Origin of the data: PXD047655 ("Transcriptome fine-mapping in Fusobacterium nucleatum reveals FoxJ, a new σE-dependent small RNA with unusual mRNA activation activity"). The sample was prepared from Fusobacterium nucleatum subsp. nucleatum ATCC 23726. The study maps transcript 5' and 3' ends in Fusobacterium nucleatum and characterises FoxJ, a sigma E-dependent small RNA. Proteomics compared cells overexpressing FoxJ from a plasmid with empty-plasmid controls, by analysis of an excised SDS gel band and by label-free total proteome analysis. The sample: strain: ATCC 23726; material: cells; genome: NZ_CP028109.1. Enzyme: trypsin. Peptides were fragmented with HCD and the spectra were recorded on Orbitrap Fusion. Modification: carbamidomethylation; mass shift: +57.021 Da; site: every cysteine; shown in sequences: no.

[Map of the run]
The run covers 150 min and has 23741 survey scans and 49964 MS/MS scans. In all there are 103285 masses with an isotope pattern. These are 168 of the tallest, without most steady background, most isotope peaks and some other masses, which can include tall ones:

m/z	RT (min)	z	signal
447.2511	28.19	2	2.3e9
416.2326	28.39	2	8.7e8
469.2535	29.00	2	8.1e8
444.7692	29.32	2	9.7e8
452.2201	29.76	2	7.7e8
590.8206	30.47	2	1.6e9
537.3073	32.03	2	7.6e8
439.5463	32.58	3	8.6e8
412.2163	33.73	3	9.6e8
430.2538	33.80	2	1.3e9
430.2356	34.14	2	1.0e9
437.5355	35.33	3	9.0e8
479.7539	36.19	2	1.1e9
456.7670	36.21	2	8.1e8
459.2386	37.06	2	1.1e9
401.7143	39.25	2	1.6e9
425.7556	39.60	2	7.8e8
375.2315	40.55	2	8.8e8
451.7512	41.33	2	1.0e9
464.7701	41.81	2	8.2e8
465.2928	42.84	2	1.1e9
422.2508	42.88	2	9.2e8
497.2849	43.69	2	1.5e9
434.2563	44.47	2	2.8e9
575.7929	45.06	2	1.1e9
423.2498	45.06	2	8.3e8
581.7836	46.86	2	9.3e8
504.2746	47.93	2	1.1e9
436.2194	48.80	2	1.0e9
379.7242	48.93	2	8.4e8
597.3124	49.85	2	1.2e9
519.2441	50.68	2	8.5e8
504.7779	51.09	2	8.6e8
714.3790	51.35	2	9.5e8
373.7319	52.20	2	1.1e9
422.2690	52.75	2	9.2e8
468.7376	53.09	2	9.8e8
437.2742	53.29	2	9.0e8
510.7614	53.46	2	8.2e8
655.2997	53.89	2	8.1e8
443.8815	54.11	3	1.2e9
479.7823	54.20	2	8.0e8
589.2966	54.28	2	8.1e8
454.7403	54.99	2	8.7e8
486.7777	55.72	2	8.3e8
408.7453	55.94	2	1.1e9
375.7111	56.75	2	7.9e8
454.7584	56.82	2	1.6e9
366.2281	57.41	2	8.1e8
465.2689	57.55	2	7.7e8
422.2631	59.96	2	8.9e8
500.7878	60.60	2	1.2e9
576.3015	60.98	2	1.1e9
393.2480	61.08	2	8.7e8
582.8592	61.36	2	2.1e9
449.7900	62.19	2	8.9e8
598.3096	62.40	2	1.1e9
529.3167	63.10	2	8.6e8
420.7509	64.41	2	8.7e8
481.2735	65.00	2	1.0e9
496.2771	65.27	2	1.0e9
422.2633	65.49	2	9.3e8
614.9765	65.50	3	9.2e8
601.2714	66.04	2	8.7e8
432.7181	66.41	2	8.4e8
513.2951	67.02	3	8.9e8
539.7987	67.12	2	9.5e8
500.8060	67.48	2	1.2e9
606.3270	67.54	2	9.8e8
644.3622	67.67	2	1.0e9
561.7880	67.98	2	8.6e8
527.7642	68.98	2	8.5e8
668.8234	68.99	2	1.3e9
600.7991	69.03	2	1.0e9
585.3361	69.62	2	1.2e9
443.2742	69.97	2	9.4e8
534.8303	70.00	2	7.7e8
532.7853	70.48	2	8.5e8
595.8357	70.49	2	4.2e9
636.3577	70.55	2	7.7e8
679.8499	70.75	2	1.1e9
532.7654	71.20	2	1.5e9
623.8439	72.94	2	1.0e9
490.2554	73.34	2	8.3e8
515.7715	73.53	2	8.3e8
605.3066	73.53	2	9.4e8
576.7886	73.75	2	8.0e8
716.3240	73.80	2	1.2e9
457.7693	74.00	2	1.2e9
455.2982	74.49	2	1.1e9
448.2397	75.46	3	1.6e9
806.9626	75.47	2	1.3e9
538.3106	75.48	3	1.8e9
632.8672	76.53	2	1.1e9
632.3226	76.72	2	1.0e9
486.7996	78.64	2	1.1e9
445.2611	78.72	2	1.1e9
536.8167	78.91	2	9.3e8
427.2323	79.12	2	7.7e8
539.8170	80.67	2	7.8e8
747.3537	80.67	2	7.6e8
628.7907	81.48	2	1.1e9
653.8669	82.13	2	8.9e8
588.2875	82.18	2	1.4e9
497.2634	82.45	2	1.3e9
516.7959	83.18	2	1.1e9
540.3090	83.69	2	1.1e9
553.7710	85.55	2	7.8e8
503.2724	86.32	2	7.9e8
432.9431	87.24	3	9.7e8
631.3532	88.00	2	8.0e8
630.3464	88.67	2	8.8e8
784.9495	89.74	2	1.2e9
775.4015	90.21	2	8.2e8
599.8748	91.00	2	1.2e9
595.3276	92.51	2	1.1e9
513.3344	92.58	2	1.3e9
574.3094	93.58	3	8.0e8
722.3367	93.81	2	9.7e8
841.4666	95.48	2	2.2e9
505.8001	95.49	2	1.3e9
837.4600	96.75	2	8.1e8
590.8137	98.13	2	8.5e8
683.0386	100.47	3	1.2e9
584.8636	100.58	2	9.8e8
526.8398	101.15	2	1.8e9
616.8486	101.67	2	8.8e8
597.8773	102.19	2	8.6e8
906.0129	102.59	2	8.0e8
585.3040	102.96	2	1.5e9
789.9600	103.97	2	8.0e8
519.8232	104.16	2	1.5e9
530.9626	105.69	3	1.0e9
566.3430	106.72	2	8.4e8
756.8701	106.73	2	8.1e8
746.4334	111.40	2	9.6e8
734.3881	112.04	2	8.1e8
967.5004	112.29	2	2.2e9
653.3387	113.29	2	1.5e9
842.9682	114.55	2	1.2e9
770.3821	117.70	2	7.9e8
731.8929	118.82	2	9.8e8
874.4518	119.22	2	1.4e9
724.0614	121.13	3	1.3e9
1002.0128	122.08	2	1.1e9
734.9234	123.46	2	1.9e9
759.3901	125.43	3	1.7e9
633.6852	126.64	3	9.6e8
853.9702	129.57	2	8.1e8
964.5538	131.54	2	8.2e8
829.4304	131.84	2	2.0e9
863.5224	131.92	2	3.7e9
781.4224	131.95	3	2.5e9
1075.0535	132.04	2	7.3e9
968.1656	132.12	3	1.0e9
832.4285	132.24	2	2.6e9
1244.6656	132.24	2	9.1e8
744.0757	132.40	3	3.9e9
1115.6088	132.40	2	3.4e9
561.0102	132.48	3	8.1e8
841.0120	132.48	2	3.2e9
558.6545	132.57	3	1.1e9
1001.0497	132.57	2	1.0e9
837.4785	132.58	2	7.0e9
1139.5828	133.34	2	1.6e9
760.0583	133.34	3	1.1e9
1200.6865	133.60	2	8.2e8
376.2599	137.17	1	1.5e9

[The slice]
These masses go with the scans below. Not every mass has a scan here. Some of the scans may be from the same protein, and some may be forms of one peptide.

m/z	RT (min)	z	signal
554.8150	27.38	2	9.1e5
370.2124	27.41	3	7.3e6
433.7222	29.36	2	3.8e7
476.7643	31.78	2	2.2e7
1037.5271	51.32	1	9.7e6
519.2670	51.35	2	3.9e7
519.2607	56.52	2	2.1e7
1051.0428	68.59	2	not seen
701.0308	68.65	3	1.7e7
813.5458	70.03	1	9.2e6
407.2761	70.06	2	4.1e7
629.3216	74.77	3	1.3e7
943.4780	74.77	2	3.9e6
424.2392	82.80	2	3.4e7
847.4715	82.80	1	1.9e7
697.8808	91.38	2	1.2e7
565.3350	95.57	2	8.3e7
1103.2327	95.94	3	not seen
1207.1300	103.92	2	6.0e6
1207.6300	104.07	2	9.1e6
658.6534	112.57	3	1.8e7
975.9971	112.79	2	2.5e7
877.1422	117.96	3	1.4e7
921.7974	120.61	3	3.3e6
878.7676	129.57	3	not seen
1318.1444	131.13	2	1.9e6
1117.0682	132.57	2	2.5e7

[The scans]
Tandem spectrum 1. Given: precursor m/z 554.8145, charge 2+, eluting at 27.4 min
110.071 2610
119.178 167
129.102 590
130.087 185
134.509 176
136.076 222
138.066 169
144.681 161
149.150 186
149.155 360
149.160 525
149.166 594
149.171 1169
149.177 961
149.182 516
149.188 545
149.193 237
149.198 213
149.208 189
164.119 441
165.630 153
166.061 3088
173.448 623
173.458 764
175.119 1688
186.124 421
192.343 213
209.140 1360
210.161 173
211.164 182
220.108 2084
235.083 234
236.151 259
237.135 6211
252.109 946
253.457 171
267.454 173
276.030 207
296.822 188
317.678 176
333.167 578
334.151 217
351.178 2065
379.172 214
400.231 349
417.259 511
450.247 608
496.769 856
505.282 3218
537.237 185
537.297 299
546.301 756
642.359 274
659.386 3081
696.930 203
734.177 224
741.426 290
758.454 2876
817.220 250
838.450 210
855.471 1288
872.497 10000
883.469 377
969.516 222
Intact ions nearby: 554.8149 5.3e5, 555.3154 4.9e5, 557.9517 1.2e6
Ion assignments: {"175.119": "y1+", "417.259": "y3+", "546.301": "y4+", "659.386": "y5+", "758.454": "y6+", "872.497": "y7+", "505.282": "y8++", "237.135": "b2+", "351.178": "b3+", "450.247": "b4+", "400.231": "y3-NH3+", "642.359": "y5-NH3+", "741.426": "y6-NH3+", "855.471": "y7-NH3+", "496.769": "y8-NH3++", "333.167": "b3-H2O+", "334.151": "b3-NH3+", "209.140": "a2+", "252.109": "internal-HN", "110.071": "Imm-H"}
Proposed sequence: VHNVLENKR
Confidence in the match: 0.99

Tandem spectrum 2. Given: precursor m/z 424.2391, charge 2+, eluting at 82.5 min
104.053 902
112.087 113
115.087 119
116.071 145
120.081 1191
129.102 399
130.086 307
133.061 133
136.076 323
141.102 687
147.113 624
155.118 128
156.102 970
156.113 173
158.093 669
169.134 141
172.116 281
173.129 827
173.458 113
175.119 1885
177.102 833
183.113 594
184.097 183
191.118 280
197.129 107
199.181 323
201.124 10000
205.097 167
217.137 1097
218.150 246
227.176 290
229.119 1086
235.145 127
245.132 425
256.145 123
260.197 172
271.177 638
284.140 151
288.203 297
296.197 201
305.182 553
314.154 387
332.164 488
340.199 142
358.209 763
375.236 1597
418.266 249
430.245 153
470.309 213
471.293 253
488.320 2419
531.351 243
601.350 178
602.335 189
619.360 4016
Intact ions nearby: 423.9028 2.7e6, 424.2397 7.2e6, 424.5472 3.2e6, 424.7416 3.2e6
Ion assignments: {"175.119": "y1+", "288.203": "y2+", "375.236": "y3+", "488.320": "y4+", "619.360": "y5+", "229.119": "b2+", "158.093": "y1-NH3+", "271.177": "y2-NH3+", "358.209": "y3-NH3+", "470.309": "y4-H2O+", "471.293": "y4-NH3+", "601.350": "y5-H2O+", "602.335": "y5-NH3+", "201.124": "a2+", "332.164": "a3+", "217.137": "internal-IM-CO", "245.132": "internal-IM", "104.053": "Imm-M", "112.087": "Imm-R-NH3"}
Proposed sequence: DIMLSLR
Confidence in the match: 0.99

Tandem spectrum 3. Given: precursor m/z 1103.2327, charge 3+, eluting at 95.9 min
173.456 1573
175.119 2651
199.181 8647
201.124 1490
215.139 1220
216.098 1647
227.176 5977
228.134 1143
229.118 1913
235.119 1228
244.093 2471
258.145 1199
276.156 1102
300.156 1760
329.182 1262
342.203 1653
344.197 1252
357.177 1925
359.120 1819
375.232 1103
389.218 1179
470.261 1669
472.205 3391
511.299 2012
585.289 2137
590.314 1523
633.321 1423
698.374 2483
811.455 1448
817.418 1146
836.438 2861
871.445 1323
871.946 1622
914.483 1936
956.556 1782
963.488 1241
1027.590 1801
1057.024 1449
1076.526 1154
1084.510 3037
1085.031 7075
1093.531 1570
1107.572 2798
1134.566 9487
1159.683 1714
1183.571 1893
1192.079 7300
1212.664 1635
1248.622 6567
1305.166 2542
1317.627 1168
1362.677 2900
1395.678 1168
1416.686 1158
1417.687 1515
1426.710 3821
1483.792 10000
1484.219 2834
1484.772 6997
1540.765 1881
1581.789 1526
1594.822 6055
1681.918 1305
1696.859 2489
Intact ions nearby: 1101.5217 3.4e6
Ion assignments: {"175.119": "y1+", "375.232": "y3+", "633.321": "y5+", "1581.789": "y14+", "963.488": "y17++", "1085.031": "y20++", "1134.566": "y21++", "1192.079": "y22++", "1248.622": "y23++", "1305.166": "y24++", "1362.677": "y25++", "1426.710": "y27++", "1484.219": "y28++", "1540.765": "y29++", "227.176": "b2+", "698.374": "b7+", "811.455": "b8+", "1076.526": "y20-NH3++", "1183.571": "y22-NH3++", "199.181": "a2+", "201.124": "internal-IS", "215.139": "internal-IT", "228.134": "internal-VQ", "229.118": "internal-LD", "244.093": "internal-DGA", "300.156": "internal-ADI", "342.203": "internal-ILD", "357.177": "internal-LDGA", "359.120": "internal-DGAD"}
Proposed sequence: LILDGADIIDVGGESTRPGHVQITSEEEISR at M+1
Confidence in the match: 0.60
Not ruled out: LILDGADIIDVGGESTRPGHIQISSEEEISR at M+1, probability 0.30
Different peptides fit this precursor.

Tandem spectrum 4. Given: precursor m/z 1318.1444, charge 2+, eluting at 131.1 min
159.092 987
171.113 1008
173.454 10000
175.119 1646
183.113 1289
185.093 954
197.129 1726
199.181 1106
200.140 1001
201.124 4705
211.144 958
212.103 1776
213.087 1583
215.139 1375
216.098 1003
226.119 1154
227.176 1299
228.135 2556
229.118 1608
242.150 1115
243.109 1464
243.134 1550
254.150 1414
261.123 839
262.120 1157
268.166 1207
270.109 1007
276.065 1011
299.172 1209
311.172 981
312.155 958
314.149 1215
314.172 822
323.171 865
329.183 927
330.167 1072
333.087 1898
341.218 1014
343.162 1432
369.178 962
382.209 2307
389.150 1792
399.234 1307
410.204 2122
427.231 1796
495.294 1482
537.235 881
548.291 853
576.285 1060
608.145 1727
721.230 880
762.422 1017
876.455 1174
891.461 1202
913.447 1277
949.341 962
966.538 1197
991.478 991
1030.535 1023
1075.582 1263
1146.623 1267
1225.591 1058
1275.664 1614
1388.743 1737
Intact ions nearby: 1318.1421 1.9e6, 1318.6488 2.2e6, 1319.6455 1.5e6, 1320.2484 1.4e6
Ion assignments: {"876.455": "y8+", "991.478": "y9+", "314.149": "b4+", "427.231": "b5+", "410.204": "b5-NH3+", "399.234": "a5+", "159.092": "Imm-W"}
Proposed sequence: AGANIINDIWGLQYDN(deam)GEMAELVK
Confidence in the match: 0.45

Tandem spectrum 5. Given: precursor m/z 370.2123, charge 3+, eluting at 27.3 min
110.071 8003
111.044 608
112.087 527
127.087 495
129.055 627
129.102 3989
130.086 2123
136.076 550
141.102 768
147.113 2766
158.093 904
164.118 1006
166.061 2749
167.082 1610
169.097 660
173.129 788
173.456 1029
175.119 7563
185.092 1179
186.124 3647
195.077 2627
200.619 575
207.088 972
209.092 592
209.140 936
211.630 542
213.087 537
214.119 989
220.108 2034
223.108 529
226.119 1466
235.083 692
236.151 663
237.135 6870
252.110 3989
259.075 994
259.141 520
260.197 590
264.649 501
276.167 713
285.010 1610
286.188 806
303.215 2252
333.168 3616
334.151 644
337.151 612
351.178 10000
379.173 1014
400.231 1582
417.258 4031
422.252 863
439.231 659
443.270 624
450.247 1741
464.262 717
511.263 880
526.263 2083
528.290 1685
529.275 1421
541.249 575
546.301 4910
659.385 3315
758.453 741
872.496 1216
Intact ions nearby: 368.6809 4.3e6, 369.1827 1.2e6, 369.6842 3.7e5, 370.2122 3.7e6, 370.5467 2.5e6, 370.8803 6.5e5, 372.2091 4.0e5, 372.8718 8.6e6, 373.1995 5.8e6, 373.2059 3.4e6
The same neutral mass as scan 1, at another charge and at about the same time. Shared peaks include scan 1's b3+, b4+, y1+, y3+, y4+, y5+, y6+ and y7+.
Ion assignments: {"175.119": "y1+", "303.215": "y2+", "417.258": "y3+", "546.301": "y4+", "659.385": "y5+", "758.453": "y6+", "872.496": "y7+", "237.135": "b2+", "351.178": "b3+", "450.247": "b4+", "158.093": "y1-NH3+", "286.188": "y2-NH3+", "400.231": "y3-NH3+", "200.619": "y3-NH3++", "528.290": "y4-H2O+", "529.275": "y4-NH3+", "264.649": "y4-H2O++", "333.168": "b3-H2O+", "334.151": "b3-NH3+", "209.140": "a2+", "422.252": "a4+", "186.124": "internal-NV-CO", "214.119": "internal-NV", "252.110": "internal-HN", "464.262": "internal-HNVL", "110.071": "Imm-H", "112.087": "Imm-R-NH3"}
Proposed sequence: VHNVLENKR
Confidence in the match: 0.99

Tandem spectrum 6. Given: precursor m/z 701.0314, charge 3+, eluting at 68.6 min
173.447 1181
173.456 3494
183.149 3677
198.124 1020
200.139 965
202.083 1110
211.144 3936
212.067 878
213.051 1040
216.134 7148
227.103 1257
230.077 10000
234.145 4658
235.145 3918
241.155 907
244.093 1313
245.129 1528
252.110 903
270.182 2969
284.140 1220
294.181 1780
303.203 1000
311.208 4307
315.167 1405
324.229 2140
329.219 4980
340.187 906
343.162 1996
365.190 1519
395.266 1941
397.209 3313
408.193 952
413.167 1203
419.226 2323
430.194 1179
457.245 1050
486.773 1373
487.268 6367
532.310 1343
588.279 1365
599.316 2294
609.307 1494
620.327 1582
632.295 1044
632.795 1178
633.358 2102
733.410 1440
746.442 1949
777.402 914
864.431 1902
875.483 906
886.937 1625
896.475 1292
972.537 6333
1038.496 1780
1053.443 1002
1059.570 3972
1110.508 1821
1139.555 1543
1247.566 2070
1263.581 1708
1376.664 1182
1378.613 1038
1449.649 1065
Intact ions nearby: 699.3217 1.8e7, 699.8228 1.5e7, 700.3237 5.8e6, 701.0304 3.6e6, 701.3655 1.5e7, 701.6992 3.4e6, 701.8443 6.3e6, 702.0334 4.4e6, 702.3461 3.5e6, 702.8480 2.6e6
Ion assignments: {"234.145": "y2+", "397.209": "y3+", "1110.508": "y9+", "1247.566": "y10+", "1378.613": "y11+", "1449.649": "y12+", "886.937": "y15++", "216.134": "b2+", "329.219": "b3+", "270.182": "b5++", "198.124": "b2-H2O+", "311.208": "b3-H2O+", "324.229": "internal-LPI", "395.266": "internal-PIIA"}
Proposed sequence: SKLPIIAMHNQNDEIYSK
Confidence in the match: 0.99

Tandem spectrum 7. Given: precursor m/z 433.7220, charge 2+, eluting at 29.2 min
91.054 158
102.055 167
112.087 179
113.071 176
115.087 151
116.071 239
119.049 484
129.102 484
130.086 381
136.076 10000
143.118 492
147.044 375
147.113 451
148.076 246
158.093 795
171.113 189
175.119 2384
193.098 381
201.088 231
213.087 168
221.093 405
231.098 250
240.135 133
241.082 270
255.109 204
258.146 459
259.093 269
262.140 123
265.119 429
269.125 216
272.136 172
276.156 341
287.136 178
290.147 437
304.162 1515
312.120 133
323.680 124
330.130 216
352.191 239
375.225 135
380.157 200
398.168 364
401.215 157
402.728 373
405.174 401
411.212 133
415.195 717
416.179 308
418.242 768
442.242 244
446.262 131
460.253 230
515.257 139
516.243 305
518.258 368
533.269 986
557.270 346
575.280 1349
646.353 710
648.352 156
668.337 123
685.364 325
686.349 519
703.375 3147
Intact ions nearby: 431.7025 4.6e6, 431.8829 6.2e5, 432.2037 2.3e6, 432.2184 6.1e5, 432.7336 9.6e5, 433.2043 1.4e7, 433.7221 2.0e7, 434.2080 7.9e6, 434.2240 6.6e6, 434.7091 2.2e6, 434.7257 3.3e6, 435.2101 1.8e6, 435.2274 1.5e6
Ion assignments: {"147.113": "y1+", "262.140": "y2+", "418.242": "y3+", "533.269": "y4+", "646.353": "y5+", "323.680": "y5++", "703.375": "y6+", "352.191": "y6++", "221.093": "b2+", "129.102": "y1-H2O+", "130.086": "y1-NH3+", "401.215": "y3-NH3+", "515.257": "y4-H2O+", "516.243": "y4-NH3+", "685.364": "y6-H2O+", "686.349": "y6-NH3+", "193.098": "a2+", "143.118": "internal-GI-CO", "171.113": "internal-GI", "272.136": "internal-DR", "442.242": "internal-GIDR", "112.087": "Imm-R-NH3", "136.076": "Imm-Y"}
Proposed sequence: YGIDRDK
Confidence in the match: 0.99

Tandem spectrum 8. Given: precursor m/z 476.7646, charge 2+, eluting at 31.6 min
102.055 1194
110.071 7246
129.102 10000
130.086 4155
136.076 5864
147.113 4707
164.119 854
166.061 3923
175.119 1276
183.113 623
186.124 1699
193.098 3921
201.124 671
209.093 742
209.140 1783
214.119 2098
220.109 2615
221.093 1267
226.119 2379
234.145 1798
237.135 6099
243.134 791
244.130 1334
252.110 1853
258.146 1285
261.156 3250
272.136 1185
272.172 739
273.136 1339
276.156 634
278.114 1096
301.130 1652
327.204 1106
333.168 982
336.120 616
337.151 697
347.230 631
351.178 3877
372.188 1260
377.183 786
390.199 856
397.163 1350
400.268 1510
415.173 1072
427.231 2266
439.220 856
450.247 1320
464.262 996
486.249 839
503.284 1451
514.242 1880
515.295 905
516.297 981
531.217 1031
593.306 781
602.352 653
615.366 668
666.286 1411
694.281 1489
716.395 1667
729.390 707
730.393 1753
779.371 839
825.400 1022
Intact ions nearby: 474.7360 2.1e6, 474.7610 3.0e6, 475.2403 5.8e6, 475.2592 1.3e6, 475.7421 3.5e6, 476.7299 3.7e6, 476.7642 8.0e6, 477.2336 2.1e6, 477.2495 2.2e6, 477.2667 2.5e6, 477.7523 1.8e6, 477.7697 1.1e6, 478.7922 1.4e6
Relative to scan 1, this peptide measures about 156.10 Da lighter. The peaks in common include that scan's b2+, b3+ and b4+. Moved by the same mass: that scan's y3+ to 261.156 (y2+ here), y4+ to 390.199 (y3+ here), y5+ to 503.284 (y4+ here), y6+ to 602.352 (y5+ here), y7+ to 716.395 (y6+ here).
Ion assignments: {"147.113": "y1+", "261.156": "y2+", "390.199": "y3+", "503.284": "y4+", "602.352": "y5+", "716.395": "y6+", "427.231": "y7++", "237.135": "b2+", "351.178": "b3+", "450.247": "b4+", "129.102": "y1-H2O+", "130.086": "y1-NH3+", "244.130": "y2-NH3+", "372.188": "y3-H2O+", "333.168": "b3-H2O+", "209.140": "a2+", "327.204": "internal-NVL", "464.262": "internal-HNVL", "102.055": "Imm-E", "110.071": "Imm-H"}
Proposed sequence: VHNVLENK
Confidence in the match: 0.99

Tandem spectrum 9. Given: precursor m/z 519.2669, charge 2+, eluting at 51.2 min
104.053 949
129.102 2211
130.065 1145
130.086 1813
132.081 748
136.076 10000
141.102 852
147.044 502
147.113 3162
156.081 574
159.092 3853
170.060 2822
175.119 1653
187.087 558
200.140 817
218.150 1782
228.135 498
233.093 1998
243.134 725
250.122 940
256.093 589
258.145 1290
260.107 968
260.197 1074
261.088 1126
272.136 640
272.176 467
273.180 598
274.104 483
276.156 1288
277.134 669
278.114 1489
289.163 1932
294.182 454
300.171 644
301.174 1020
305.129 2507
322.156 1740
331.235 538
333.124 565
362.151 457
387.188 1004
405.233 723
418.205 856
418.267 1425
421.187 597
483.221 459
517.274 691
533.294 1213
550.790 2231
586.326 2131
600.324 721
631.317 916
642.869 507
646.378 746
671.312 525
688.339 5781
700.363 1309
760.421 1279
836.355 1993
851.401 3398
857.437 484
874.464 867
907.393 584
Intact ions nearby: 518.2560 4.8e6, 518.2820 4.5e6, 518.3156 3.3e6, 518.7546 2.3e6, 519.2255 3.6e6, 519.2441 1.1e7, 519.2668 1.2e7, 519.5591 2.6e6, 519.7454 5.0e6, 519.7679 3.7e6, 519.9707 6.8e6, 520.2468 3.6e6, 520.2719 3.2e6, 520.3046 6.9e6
Ion assignments: {"147.113": "y1+", "260.197": "y2+", "331.235": "y3+", "418.267": "y4+", "533.294": "y5+", "646.378": "y6+", "760.421": "y7+", "874.464": "y8+", "278.114": "b2+", "129.102": "y1-H2O+", "130.086": "y1-NH3+", "258.145": "y5-H2O++", "857.437": "y8-NH3+", "261.088": "b2-NH3+", "250.122": "a2+", "256.093": "internal-DSA-H2O", "274.104": "internal-DSA", "387.188": "internal-LDSA", "136.076": "Imm-Y"}
Proposed sequence: YNNLDSAIK
Confidence in the match: 0.99
Probable second peptide in the scan: WYGNVENR, charge 2, m/z 519.24; its peaks: y1+ 175.119, y2+ 289.163, y3+ 418.205, y4+ 517.274, y5+ 631.317, y6+ 688.339, y7+ 851.401

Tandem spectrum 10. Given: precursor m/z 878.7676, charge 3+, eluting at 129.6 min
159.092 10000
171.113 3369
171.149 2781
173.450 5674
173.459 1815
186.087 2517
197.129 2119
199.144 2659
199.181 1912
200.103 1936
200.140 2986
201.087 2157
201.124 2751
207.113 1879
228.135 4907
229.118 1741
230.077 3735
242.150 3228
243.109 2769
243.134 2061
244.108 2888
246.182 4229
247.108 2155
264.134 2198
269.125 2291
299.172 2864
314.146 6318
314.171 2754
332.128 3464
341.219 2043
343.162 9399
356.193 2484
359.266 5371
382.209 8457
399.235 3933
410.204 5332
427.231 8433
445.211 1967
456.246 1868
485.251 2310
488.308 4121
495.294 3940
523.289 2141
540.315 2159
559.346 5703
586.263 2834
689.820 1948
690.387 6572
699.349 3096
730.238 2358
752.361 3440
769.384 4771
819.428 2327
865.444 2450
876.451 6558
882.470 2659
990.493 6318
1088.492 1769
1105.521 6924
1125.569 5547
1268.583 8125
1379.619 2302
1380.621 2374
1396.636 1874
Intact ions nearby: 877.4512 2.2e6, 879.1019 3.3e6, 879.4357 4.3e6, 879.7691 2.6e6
Ion assignments: {"246.182": "y2+", "359.266": "y3+", "488.308": "y4+", "559.346": "y5+", "690.387": "y6+", "819.428": "y7+", "876.451": "y8+", "990.493": "y9+", "1105.521": "y10+", "1268.583": "y11+", "1396.636": "y12+", "200.103": "b3+", "314.146": "b4+", "427.231": "b5+", "540.315": "b6+", "769.384": "b8+", "882.470": "b9+", "1125.569": "b11+", "1088.492": "y10-NH3+", "1379.619": "y12-NH3+", "689.820": "y12-H2O++", "410.204": "b5-NH3+", "523.289": "b6-NH3+", "752.361": "b8-NH3+", "865.444": "b9-NH3+", "399.235": "a5+", "171.113": "internal-GL", "186.087": "internal-AN", "200.140": "internal-NI-CO", "201.087": "internal-AE", "201.124": "internal-DI-CO", "228.135": "internal-NI", "229.118": "internal-DI", "230.077": "internal-ND", "242.150": "internal-LQ", "243.109": "internal-GAN", "243.134": "internal-EL", "244.108": "internal-WG", "299.172": "internal-ANI", "314.171": "internal-AEL", "332.128": "internal-EMA", "341.219": "internal-NII", "343.162": "internal-IND", "356.193": "internal-GANI", "445.211": "internal-MAEL", "456.246": "internal-IIND", "485.251": "internal-WGLQ", "159.092": "Imm-W", "1380.621": "y12-NH3+ 13C"}
Proposed sequence: AGANIINDIWGLQYDNGEMAELVK
Confidence in the match: 0.99

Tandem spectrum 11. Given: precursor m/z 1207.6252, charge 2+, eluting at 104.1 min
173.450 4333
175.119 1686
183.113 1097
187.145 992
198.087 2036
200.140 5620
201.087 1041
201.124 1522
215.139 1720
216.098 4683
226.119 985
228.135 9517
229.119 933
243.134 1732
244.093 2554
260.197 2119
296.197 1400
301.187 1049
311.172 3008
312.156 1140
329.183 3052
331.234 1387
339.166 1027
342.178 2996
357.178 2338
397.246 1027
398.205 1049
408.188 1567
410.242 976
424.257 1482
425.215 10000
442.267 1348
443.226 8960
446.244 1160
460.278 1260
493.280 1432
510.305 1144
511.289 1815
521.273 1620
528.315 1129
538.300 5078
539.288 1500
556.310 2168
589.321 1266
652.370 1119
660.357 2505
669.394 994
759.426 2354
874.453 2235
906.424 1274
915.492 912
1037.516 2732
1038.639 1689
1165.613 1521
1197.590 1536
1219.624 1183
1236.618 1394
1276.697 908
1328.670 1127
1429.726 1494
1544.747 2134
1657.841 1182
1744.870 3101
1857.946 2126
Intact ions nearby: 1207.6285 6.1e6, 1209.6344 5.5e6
Ion assignments: {"260.197": "y2+", "331.234": "y3+", "460.278": "y4+", "589.321": "y5+", "660.357": "y6+", "759.426": "y7+", "874.453": "y8+", "1037.516": "y9+", "1165.613": "y10+", "1328.670": "y11+", "1429.726": "y12+", "1544.747": "y13+", "1657.841": "y14+", "1744.870": "y15+", "1857.946": "y16+", "228.135": "b2+", "342.178": "b3+", "443.226": "b4+", "556.310": "b5+", "669.394": "b6+", "442.267": "y4-H2O+", "425.215": "b4-H2O+", "538.300": "b5-H2O+", "539.288": "b5-NH3+", "652.370": "b6-NH3+", "200.140": "a2+", "528.315": "a5+", "183.113": "internal-IS-H2O", "187.145": "internal-TI-CO", "198.087": "internal-NT-H2O", "201.087": "internal-AE", "201.124": "internal-IS", "215.139": "internal-TI", "216.098": "internal-NT", "229.119": "internal-ID", "311.172": "internal-LNT-H2O", "329.183": "internal-LNT"}
Proposed sequence: NLNTIISIDTYKYDVAEEAIK at M+1
Confidence in the match: 0.90

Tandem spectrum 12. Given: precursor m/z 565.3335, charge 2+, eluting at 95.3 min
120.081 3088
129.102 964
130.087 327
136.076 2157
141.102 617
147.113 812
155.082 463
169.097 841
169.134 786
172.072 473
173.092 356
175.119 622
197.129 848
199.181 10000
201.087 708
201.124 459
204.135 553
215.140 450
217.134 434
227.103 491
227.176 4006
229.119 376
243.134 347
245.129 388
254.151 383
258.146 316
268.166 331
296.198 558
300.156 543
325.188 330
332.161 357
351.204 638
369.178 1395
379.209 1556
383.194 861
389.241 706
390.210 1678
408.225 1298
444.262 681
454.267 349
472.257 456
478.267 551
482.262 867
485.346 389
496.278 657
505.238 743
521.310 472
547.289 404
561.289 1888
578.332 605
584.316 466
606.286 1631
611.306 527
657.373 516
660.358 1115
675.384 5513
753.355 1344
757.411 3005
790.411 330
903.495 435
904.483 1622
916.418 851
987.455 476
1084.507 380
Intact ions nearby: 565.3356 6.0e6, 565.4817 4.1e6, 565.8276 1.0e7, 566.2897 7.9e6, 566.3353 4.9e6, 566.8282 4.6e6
Ion assignments: {"147.113": "y1+", "204.135": "y2+", "351.204": "y3+", "408.225": "y4+", "521.310": "y5+", "578.332": "y6+", "675.384": "y7+", "790.411": "y8+", "903.495": "y9+", "227.176": "b2+", "129.102": "y1-H2O+", "130.087": "y1-NH3+", "199.181": "a2+", "155.082": "internal-PG", "201.124": "internal-LD-CO", "229.119": "internal-LD", "268.166": "internal-PGL", "325.188": "internal-PGLG", "383.194": "internal-LDPG", "472.257": "internal-PGLGF", "120.081": "Imm-F"}
Proposed sequence: IILDPGLGFGK
Confidence in the match: 0.99
Probable second peptide in the scan: EAVITVPAYFTDSQR, charge 3, m/z 566.29; its peaks: y1+ 175.119, b2+ 201.087, b3+ 300.156, y3+ 390.210, y4+ 505.238, y5+ 606.286, y6+ 753.355, y7+ 916.418, y8+ 987.455, y9+ 1084.507

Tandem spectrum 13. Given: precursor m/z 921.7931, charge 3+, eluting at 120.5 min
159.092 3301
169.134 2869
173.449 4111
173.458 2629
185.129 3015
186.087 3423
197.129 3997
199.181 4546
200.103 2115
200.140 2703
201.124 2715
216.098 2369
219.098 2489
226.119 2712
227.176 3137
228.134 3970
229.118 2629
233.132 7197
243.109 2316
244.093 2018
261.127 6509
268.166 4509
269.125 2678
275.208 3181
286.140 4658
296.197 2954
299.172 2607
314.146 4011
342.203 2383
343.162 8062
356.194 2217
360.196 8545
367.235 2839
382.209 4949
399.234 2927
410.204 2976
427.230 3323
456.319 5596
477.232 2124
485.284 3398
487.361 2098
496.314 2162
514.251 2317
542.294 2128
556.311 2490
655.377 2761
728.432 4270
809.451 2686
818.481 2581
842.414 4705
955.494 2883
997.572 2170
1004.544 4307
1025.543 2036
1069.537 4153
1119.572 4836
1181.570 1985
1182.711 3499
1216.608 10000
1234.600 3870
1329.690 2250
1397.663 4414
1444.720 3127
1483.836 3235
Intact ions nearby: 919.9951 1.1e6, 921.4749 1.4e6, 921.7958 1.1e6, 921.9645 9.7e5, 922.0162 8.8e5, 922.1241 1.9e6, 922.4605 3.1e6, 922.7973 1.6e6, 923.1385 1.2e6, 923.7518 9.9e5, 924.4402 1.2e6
Compared with scan 10, the neutral mass is about 129.08 Da heavier. The peaks in common include scan 10's b3+, b4+ and b5+. Shifted by that mass: scan 10's y9+ to 1119.572 (y10+ here), y10+ to 1234.600 (y11+ here), y11+ to 1397.663 (y12+ here).
Ion assignments: {"275.208": "y2+", "487.361": "y4+", "818.481": "y7+", "1004.544": "y9+", "1119.572": "y10+", "1234.600": "y11+", "1397.663": "y12+", "200.103": "b3+", "314.146": "b4+", "427.230": "b5+", "410.204": "b5-NH3+", "399.234": "a5+", "243.109": "internal-GAN", "299.172": "internal-ANI", "342.203": "internal-ELV", "343.162": "internal-IND", "356.194": "internal-GANI", "159.092": "Imm-W"}
Proposed sequence: AGANIINDIWGLQYDN(deam)GEMAELVKK
Confidence in the match: 0.90

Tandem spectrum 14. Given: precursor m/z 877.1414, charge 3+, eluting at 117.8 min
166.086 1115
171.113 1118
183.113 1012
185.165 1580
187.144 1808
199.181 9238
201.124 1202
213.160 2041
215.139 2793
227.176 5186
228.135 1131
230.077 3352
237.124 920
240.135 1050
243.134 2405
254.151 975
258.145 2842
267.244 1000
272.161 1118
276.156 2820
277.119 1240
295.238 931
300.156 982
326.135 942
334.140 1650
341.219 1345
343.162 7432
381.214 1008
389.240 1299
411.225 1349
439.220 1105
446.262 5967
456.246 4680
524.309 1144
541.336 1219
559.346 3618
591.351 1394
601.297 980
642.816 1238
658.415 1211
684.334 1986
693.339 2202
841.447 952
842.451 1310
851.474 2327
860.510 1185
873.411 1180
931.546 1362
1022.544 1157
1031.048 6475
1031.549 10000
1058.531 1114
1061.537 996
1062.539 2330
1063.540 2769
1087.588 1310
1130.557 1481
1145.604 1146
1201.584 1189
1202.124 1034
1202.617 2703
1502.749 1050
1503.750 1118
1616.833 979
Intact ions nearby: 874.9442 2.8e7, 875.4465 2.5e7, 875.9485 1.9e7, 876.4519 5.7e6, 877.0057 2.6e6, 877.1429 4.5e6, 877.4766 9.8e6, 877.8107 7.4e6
Ion assignments: {"276.156": "y2+", "389.240": "y3+", "446.262": "y4+", "559.346": "y5+", "658.415": "y6+", "860.510": "y8+", "931.546": "y9+", "851.474": "y16++", "1031.048": "y19++", "1087.588": "y20++", "1202.124": "y22++", "227.176": "b2+", "341.219": "b3+", "456.246": "b4+", "258.145": "y2-H2O+", "541.336": "y5-H2O+", "1022.544": "y19-NH3++", "439.220": "b4-NH3+", "199.181": "a2+", "171.113": "internal-VA", "183.113": "internal-TV-H2O", "185.165": "internal-VI-CO", "201.124": "internal-TV", "213.160": "internal-VI", "215.139": "internal-IE-CO", "228.135": "internal-LN", "230.077": "internal-ND", "243.134": "internal-IE", "254.151": "internal-TVA-H2O", "272.161": "internal-TVA", "300.156": "internal-GIE", "343.162": "internal-LND", "1031.549": "y19++ 13C", "1202.617": "y22++ 13C"}
Proposed sequence: LLNDLPFDERVEGTVATTVIGIEK
Confidence in the match: 0.99

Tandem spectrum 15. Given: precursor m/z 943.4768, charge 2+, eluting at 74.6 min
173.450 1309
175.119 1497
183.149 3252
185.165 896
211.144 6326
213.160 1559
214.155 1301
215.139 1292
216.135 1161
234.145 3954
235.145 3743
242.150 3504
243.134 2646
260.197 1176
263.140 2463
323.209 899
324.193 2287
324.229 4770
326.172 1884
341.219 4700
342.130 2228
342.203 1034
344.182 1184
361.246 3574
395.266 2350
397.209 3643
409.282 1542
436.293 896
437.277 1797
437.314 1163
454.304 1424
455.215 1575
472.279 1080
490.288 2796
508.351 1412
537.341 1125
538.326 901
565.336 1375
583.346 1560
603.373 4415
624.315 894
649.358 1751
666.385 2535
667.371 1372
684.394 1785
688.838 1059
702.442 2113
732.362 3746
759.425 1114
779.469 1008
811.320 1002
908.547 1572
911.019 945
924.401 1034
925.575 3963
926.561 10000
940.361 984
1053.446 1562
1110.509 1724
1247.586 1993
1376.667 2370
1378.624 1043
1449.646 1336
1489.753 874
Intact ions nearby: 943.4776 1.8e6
Against scan 6, the neutral mass is about 215.13 Da lighter. Shared peaks include scan 6's y2+, y3+, y9+ and y12+.
Ion assignments: {"234.145": "y2+", "397.209": "y3+", "1110.509": "y9+", "1449.646": "y12+", "211.144": "b2+", "324.229": "b3+", "437.314": "b4+", "508.351": "b5+", "624.315": "b11++", "1376.667": "b12+", "688.838": "b12++", "1489.753": "b13+", "216.135": "y2-H2O+", "183.149": "a2+", "395.266": "internal-PIIA"}
Proposed sequence: LPIIAMHNQNDEIYSK
Confidence in the match: 0.99

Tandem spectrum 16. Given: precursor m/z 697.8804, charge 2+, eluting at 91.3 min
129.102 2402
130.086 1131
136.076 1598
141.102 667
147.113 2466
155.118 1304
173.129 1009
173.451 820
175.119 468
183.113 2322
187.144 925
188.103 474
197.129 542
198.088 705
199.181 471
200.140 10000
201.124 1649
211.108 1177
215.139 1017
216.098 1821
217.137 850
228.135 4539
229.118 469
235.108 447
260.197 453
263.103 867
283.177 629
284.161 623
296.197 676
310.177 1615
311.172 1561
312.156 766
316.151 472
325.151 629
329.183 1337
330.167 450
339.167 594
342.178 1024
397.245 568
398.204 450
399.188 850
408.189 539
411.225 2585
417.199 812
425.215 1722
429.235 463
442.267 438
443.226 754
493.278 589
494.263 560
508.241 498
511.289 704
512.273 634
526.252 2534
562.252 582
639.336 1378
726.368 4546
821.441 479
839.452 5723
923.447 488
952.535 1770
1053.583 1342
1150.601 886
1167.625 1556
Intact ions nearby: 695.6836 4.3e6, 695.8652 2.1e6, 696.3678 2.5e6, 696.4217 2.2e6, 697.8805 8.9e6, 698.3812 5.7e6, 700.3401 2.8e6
Ion assignments: {"147.113": "y1+", "310.177": "y2+", "411.225": "y3+", "526.252": "y4+", "639.336": "y5+", "726.368": "y6+", "839.452": "y7+", "952.535": "y8+", "1053.583": "y9+", "1167.625": "y10+", "228.135": "b2+", "342.178": "b3+", "443.226": "b4+", "129.102": "y1-H2O+", "130.086": "y1-NH3+", "508.241": "y4-H2O+", "821.441": "y7-H2O+", "1150.601": "y10-NH3+", "211.108": "b2-NH3+", "325.151": "b3-NH3+", "425.215": "b4-H2O+", "200.140": "a2+", "173.129": "internal-IS-CO", "183.113": "internal-IS-H2O", "187.144": "internal-TI-CO", "188.103": "internal-NT-CO", "197.129": "internal-TI-H2O", "198.088": "internal-NT-H2O", "201.124": "internal-IS", "215.139": "internal-TI", "216.098": "internal-NT", "229.118": "internal-ID", "311.172": "internal-LNT-H2O", "312.156": "internal-IDT-H2O", "316.151": "internal-SID", "329.183": "internal-LNT", "330.167": "internal-IDT", "417.199": "internal-SIDT", "429.235": "internal-ISID", "442.267": "internal-LNTI", "136.076": "Imm-Y"}
Proposed sequence: NLNTIISIDTYK
Confidence in the match: 0.99

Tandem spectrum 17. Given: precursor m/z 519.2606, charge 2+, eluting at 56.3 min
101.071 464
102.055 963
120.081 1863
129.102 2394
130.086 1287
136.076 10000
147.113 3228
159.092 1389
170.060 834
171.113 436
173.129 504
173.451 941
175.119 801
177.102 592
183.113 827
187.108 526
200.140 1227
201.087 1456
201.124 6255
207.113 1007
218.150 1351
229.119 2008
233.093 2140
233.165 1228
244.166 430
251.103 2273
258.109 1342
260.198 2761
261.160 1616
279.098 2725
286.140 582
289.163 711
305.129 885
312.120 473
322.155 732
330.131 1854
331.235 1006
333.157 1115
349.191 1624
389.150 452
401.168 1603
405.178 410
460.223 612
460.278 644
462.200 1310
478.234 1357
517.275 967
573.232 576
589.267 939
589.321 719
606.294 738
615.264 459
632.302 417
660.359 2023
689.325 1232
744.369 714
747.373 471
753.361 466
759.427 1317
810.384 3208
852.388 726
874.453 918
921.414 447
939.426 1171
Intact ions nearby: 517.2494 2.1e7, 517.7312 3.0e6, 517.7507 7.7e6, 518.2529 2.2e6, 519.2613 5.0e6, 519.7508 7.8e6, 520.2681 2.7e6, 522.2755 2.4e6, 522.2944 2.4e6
Ion assignments: {"147.113": "y1+", "260.198": "y2+", "331.235": "y3+", "460.278": "y4+", "589.321": "y5+", "660.359": "y6+", "759.427": "y7+", "874.453": "y8+", "279.098": "b2+", "129.102": "y1-H2O+", "130.086": "y1-NH3+", "251.103": "a2+", "312.120": "internal-AEE-H2O", "330.131": "internal-AEE", "401.168": "internal-AEEA", "102.055": "Imm-E", "136.076": "Imm-Y"}
Proposed sequence: YDVAEEAIK
Confidence in the match: 0.99
Probable second peptide in the scan: VEGFQEMAK, charge 2, m/z 519.75; its peaks: y2+ 218.150, b2+ 229.119, b3+ 286.140, y3+ 349.191, y4+ 478.234, y5+ 606.294, y6+ 753.361, y7+ 810.384, y8+ 939.426

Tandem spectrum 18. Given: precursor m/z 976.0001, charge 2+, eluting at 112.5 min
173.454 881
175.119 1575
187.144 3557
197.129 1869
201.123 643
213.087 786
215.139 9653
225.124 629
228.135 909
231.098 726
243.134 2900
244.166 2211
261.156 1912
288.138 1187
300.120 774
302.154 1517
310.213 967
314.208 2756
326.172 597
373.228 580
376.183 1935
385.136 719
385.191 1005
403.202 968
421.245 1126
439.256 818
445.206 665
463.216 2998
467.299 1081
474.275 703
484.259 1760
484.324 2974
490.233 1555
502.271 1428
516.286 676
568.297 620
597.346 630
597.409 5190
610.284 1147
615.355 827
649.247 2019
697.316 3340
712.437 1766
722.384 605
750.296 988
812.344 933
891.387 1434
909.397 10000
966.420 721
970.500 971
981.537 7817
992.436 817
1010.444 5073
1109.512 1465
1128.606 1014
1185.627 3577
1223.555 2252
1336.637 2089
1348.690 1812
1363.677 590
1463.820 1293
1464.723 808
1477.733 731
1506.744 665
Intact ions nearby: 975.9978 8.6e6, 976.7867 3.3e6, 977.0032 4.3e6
Ion assignments: {"261.156": "y3+", "376.183": "y4+", "463.216": "y5+", "610.284": "y6+", "697.316": "y7+", "812.344": "y8+", "909.397": "y9+", "1010.444": "y10+", "1109.512": "y11+", "1223.555": "y12+", "1336.637": "y13+", "1506.744": "y15+", "215.139": "b2+", "314.208": "b3+", "502.271": "b5+", "615.355": "b6+", "445.206": "y5-H2O+", "891.387": "y9-H2O+", "992.436": "y10-H2O+", "197.129": "b2-H2O+", "484.259": "b5-H2O+", "597.346": "b6-H2O+", "187.144": "a2+", "474.275": "a5+", "201.123": "internal-VT", "213.087": "internal-PD", "228.135": "internal-LN", "288.138": "internal-VMG", "300.120": "internal-PDS", "302.154": "internal-MGI", "649.247": "internal-PDSFSD"}
Proposed sequence: TLVMGILNVTPDSFSDGGK
Confidence in the match: 0.99

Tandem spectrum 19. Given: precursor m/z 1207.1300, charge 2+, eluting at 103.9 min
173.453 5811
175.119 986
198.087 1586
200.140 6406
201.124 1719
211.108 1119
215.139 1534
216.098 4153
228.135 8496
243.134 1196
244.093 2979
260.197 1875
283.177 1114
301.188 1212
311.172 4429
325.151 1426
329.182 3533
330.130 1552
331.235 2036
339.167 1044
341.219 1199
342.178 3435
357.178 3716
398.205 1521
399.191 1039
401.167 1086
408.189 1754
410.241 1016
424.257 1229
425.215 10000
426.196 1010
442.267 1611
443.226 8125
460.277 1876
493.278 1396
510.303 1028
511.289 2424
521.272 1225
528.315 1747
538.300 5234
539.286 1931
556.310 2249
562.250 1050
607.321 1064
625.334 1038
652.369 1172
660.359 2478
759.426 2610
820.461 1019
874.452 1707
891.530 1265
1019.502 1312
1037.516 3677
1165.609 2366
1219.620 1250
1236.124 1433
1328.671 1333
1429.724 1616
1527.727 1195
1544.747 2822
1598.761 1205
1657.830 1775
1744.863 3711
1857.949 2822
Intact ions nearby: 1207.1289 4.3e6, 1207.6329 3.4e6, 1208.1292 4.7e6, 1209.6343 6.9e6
Against scan 16, the neutral mass is about 1018.50 Da heavier. Recurring here: that scan's b2+, b3+ and b4+. Shifted by that mass: scan 16's y1+ to 1165.609 (y10+ here), y2+ to 1328.671 (y11+ here), y3+ to 1429.724 (y12+ here), y4+ to 1544.747 (y13+ here), y5+ to 1657.830 (y14+ here).
Ion assignments: {"260.197": "y2+", "331.235": "y3+", "460.277": "y4+", "660.359": "y6+", "759.426": "y7+", "874.452": "y8+", "1037.516": "y9+", "1165.609": "y10+", "1328.671": "y11+", "1429.724": "y12+", "1544.747": "y13+", "1657.830": "y14+", "1744.863": "y15+", "1857.949": "y16+", "228.135": "b2+", "342.178": "b3+", "443.226": "b4+", "556.310": "b5+", "442.267": "y4-H2O+", "1019.502": "y9-H2O+", "1527.727": "y13-NH3+", "211.108": "b2-NH3+", "325.151": "b3-NH3+", "425.215": "b4-H2O+", "426.196": "b4-NH3+", "538.300": "b5-H2O+", "539.286": "b5-NH3+", "652.369": "b6-NH3+", "200.140": "a2+", "528.315": "a5+", "198.087": "internal-NT-H2O", "201.124": "internal-IS", "215.139": "internal-TI", "216.098": "internal-NT", "311.172": "internal-LNT-H2O", "329.182": "internal-LNT", "330.130": "internal-AEE", "401.167": "internal-AEEA"}
Proposed sequence: NLNTIISIDTYKYDVAEEAIK
Confidence in the match: 0.99

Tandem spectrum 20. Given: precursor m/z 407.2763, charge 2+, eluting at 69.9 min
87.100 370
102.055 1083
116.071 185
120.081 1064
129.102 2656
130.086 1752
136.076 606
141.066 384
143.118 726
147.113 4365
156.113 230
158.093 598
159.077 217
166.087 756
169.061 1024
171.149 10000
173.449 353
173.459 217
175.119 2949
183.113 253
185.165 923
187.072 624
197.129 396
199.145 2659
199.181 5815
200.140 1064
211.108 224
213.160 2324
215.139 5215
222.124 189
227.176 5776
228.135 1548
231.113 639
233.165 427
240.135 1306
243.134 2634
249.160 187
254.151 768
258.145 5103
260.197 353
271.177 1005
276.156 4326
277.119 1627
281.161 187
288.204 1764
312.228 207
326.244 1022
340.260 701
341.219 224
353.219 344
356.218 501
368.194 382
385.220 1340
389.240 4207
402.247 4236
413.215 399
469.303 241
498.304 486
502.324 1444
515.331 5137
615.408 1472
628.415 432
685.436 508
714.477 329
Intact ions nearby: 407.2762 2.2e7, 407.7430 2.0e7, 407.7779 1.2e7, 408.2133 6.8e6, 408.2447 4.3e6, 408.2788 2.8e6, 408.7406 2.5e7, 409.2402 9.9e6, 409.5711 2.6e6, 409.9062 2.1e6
Ion assignments: {"147.113": "y1+", "276.156": "y2+", "389.240": "y3+", "502.324": "y4+", "615.408": "y5+", "714.477": "y6+", "199.145": "b2+", "312.228": "b3+", "129.102": "y1-H2O+", "130.086": "y1-NH3+", "258.145": "y2-H2O+", "171.149": "a2+", "326.244": "internal-VLI", "340.260": "internal-LII", "356.218": "internal-IIE", "469.303": "internal-LIIE", "102.055": "Imm-E"}
Proposed sequence: VVLIIEK
Confidence in the match: 0.99

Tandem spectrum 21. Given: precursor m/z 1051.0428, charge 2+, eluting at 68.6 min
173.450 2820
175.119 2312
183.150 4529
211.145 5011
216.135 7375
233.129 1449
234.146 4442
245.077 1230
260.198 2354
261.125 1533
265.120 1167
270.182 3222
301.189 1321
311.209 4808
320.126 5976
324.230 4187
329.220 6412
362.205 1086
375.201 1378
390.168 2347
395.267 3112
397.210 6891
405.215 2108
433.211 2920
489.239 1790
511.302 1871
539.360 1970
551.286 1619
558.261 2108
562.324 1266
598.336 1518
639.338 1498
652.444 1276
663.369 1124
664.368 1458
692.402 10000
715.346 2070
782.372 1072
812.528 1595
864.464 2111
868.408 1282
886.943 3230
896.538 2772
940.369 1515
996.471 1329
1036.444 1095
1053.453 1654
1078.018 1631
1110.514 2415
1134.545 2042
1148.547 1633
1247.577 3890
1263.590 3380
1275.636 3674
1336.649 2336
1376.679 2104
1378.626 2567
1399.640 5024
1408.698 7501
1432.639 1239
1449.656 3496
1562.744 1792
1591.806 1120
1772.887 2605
The same neutral mass as scan 6, at another charge and at about the same time. Recurring here: scan 6's b3+, y2+, y3+, y9+, y10+, y11+, y12+ and y15++.
Ion assignments: {"234.146": "y2+", "397.210": "y3+", "639.338": "y5+", "868.408": "y7+", "996.471": "y8+", "1110.514": "y9+", "1247.577": "y10+", "1378.626": "y11+", "1449.656": "y12+", "1562.744": "y13+", "1772.887": "y15+", "886.943": "y15++", "216.135": "b2+", "329.220": "b3+", "539.360": "b5+", "652.444": "b6+", "1591.806": "b14+", "1432.639": "y12-NH3+", "311.209": "b3-H2O+", "324.230": "internal-LPI", "395.267": "internal-PIIA", "663.369": "internal-PIIAMH"}
Proposed sequence: SKLPIIAMHNQNDEIYSK
Confidence in the match: 0.99

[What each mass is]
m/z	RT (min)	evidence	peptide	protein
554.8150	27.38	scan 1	VHNVLENKR	folP
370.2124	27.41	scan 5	VHNVLENKR	folP
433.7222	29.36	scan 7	YGIDRDK	folP
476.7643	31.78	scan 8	VHNVLENK	folP
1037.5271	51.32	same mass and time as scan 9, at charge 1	YNNLDSAIK	folP
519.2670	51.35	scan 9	YNNLDSAIK	folP
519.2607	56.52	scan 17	YDVAEEAIK	folP
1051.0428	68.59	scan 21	SKLPIIAMHNQNDEIYSK	folP
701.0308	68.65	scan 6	SKLPIIAMHNQNDEIYSK	folP
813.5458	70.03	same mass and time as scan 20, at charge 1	VVLIIEK	folP
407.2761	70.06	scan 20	VVLIIEK	folP
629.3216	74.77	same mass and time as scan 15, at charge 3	LPIIAMHNQNDEIYSK	folP
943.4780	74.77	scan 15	LPIIAMHNQNDEIYSK	folP
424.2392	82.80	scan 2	DIMLSLR	folP
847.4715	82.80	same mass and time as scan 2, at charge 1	DIMLSLR	folP
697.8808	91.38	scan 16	NLNTIISIDTYK	folP
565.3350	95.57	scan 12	IILDPGLGFGK	folP
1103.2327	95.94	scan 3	LILDGADIIDVGGESTRPGHVQITSEEEISR at M+1 (uncertain)	folP, if the peptide is right
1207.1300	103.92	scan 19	NLNTIISIDTYKYDVAEEAIK	folP
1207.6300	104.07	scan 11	NLNTIISIDTYKYDVAEEAIK at M+1	folP
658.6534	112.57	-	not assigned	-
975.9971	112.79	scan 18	TLVMGILNVTPDSFSDGGK	folP
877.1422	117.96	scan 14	LLNDLPFDERVEGTVATTVIGIEK	folP
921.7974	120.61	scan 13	AGANIINDIWGLQYDN(deam)GEMAELVKK	folP
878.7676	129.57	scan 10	AGANIINDIWGLQYDNGEMAELVK	folP
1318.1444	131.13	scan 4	AGANIINDIWGLQYDN(deam)GEMAELVK (only a guess)	folP, if the peptide is right
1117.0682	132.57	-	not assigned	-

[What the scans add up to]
- Scans 1, 2, 5, 6, 7, 8, 9, 10, 11, 12, 13, 14, 15, 16, 17, 18, 19, 20 and 21: 16 peptides of Dihydropteroate synthase (folP, D5RF44). These scans cover residues 17-44, 80-86, 90-160, 173-190, 224-247 and 254-262 of its 275 residues. Scans 3 and 4 may belong here too.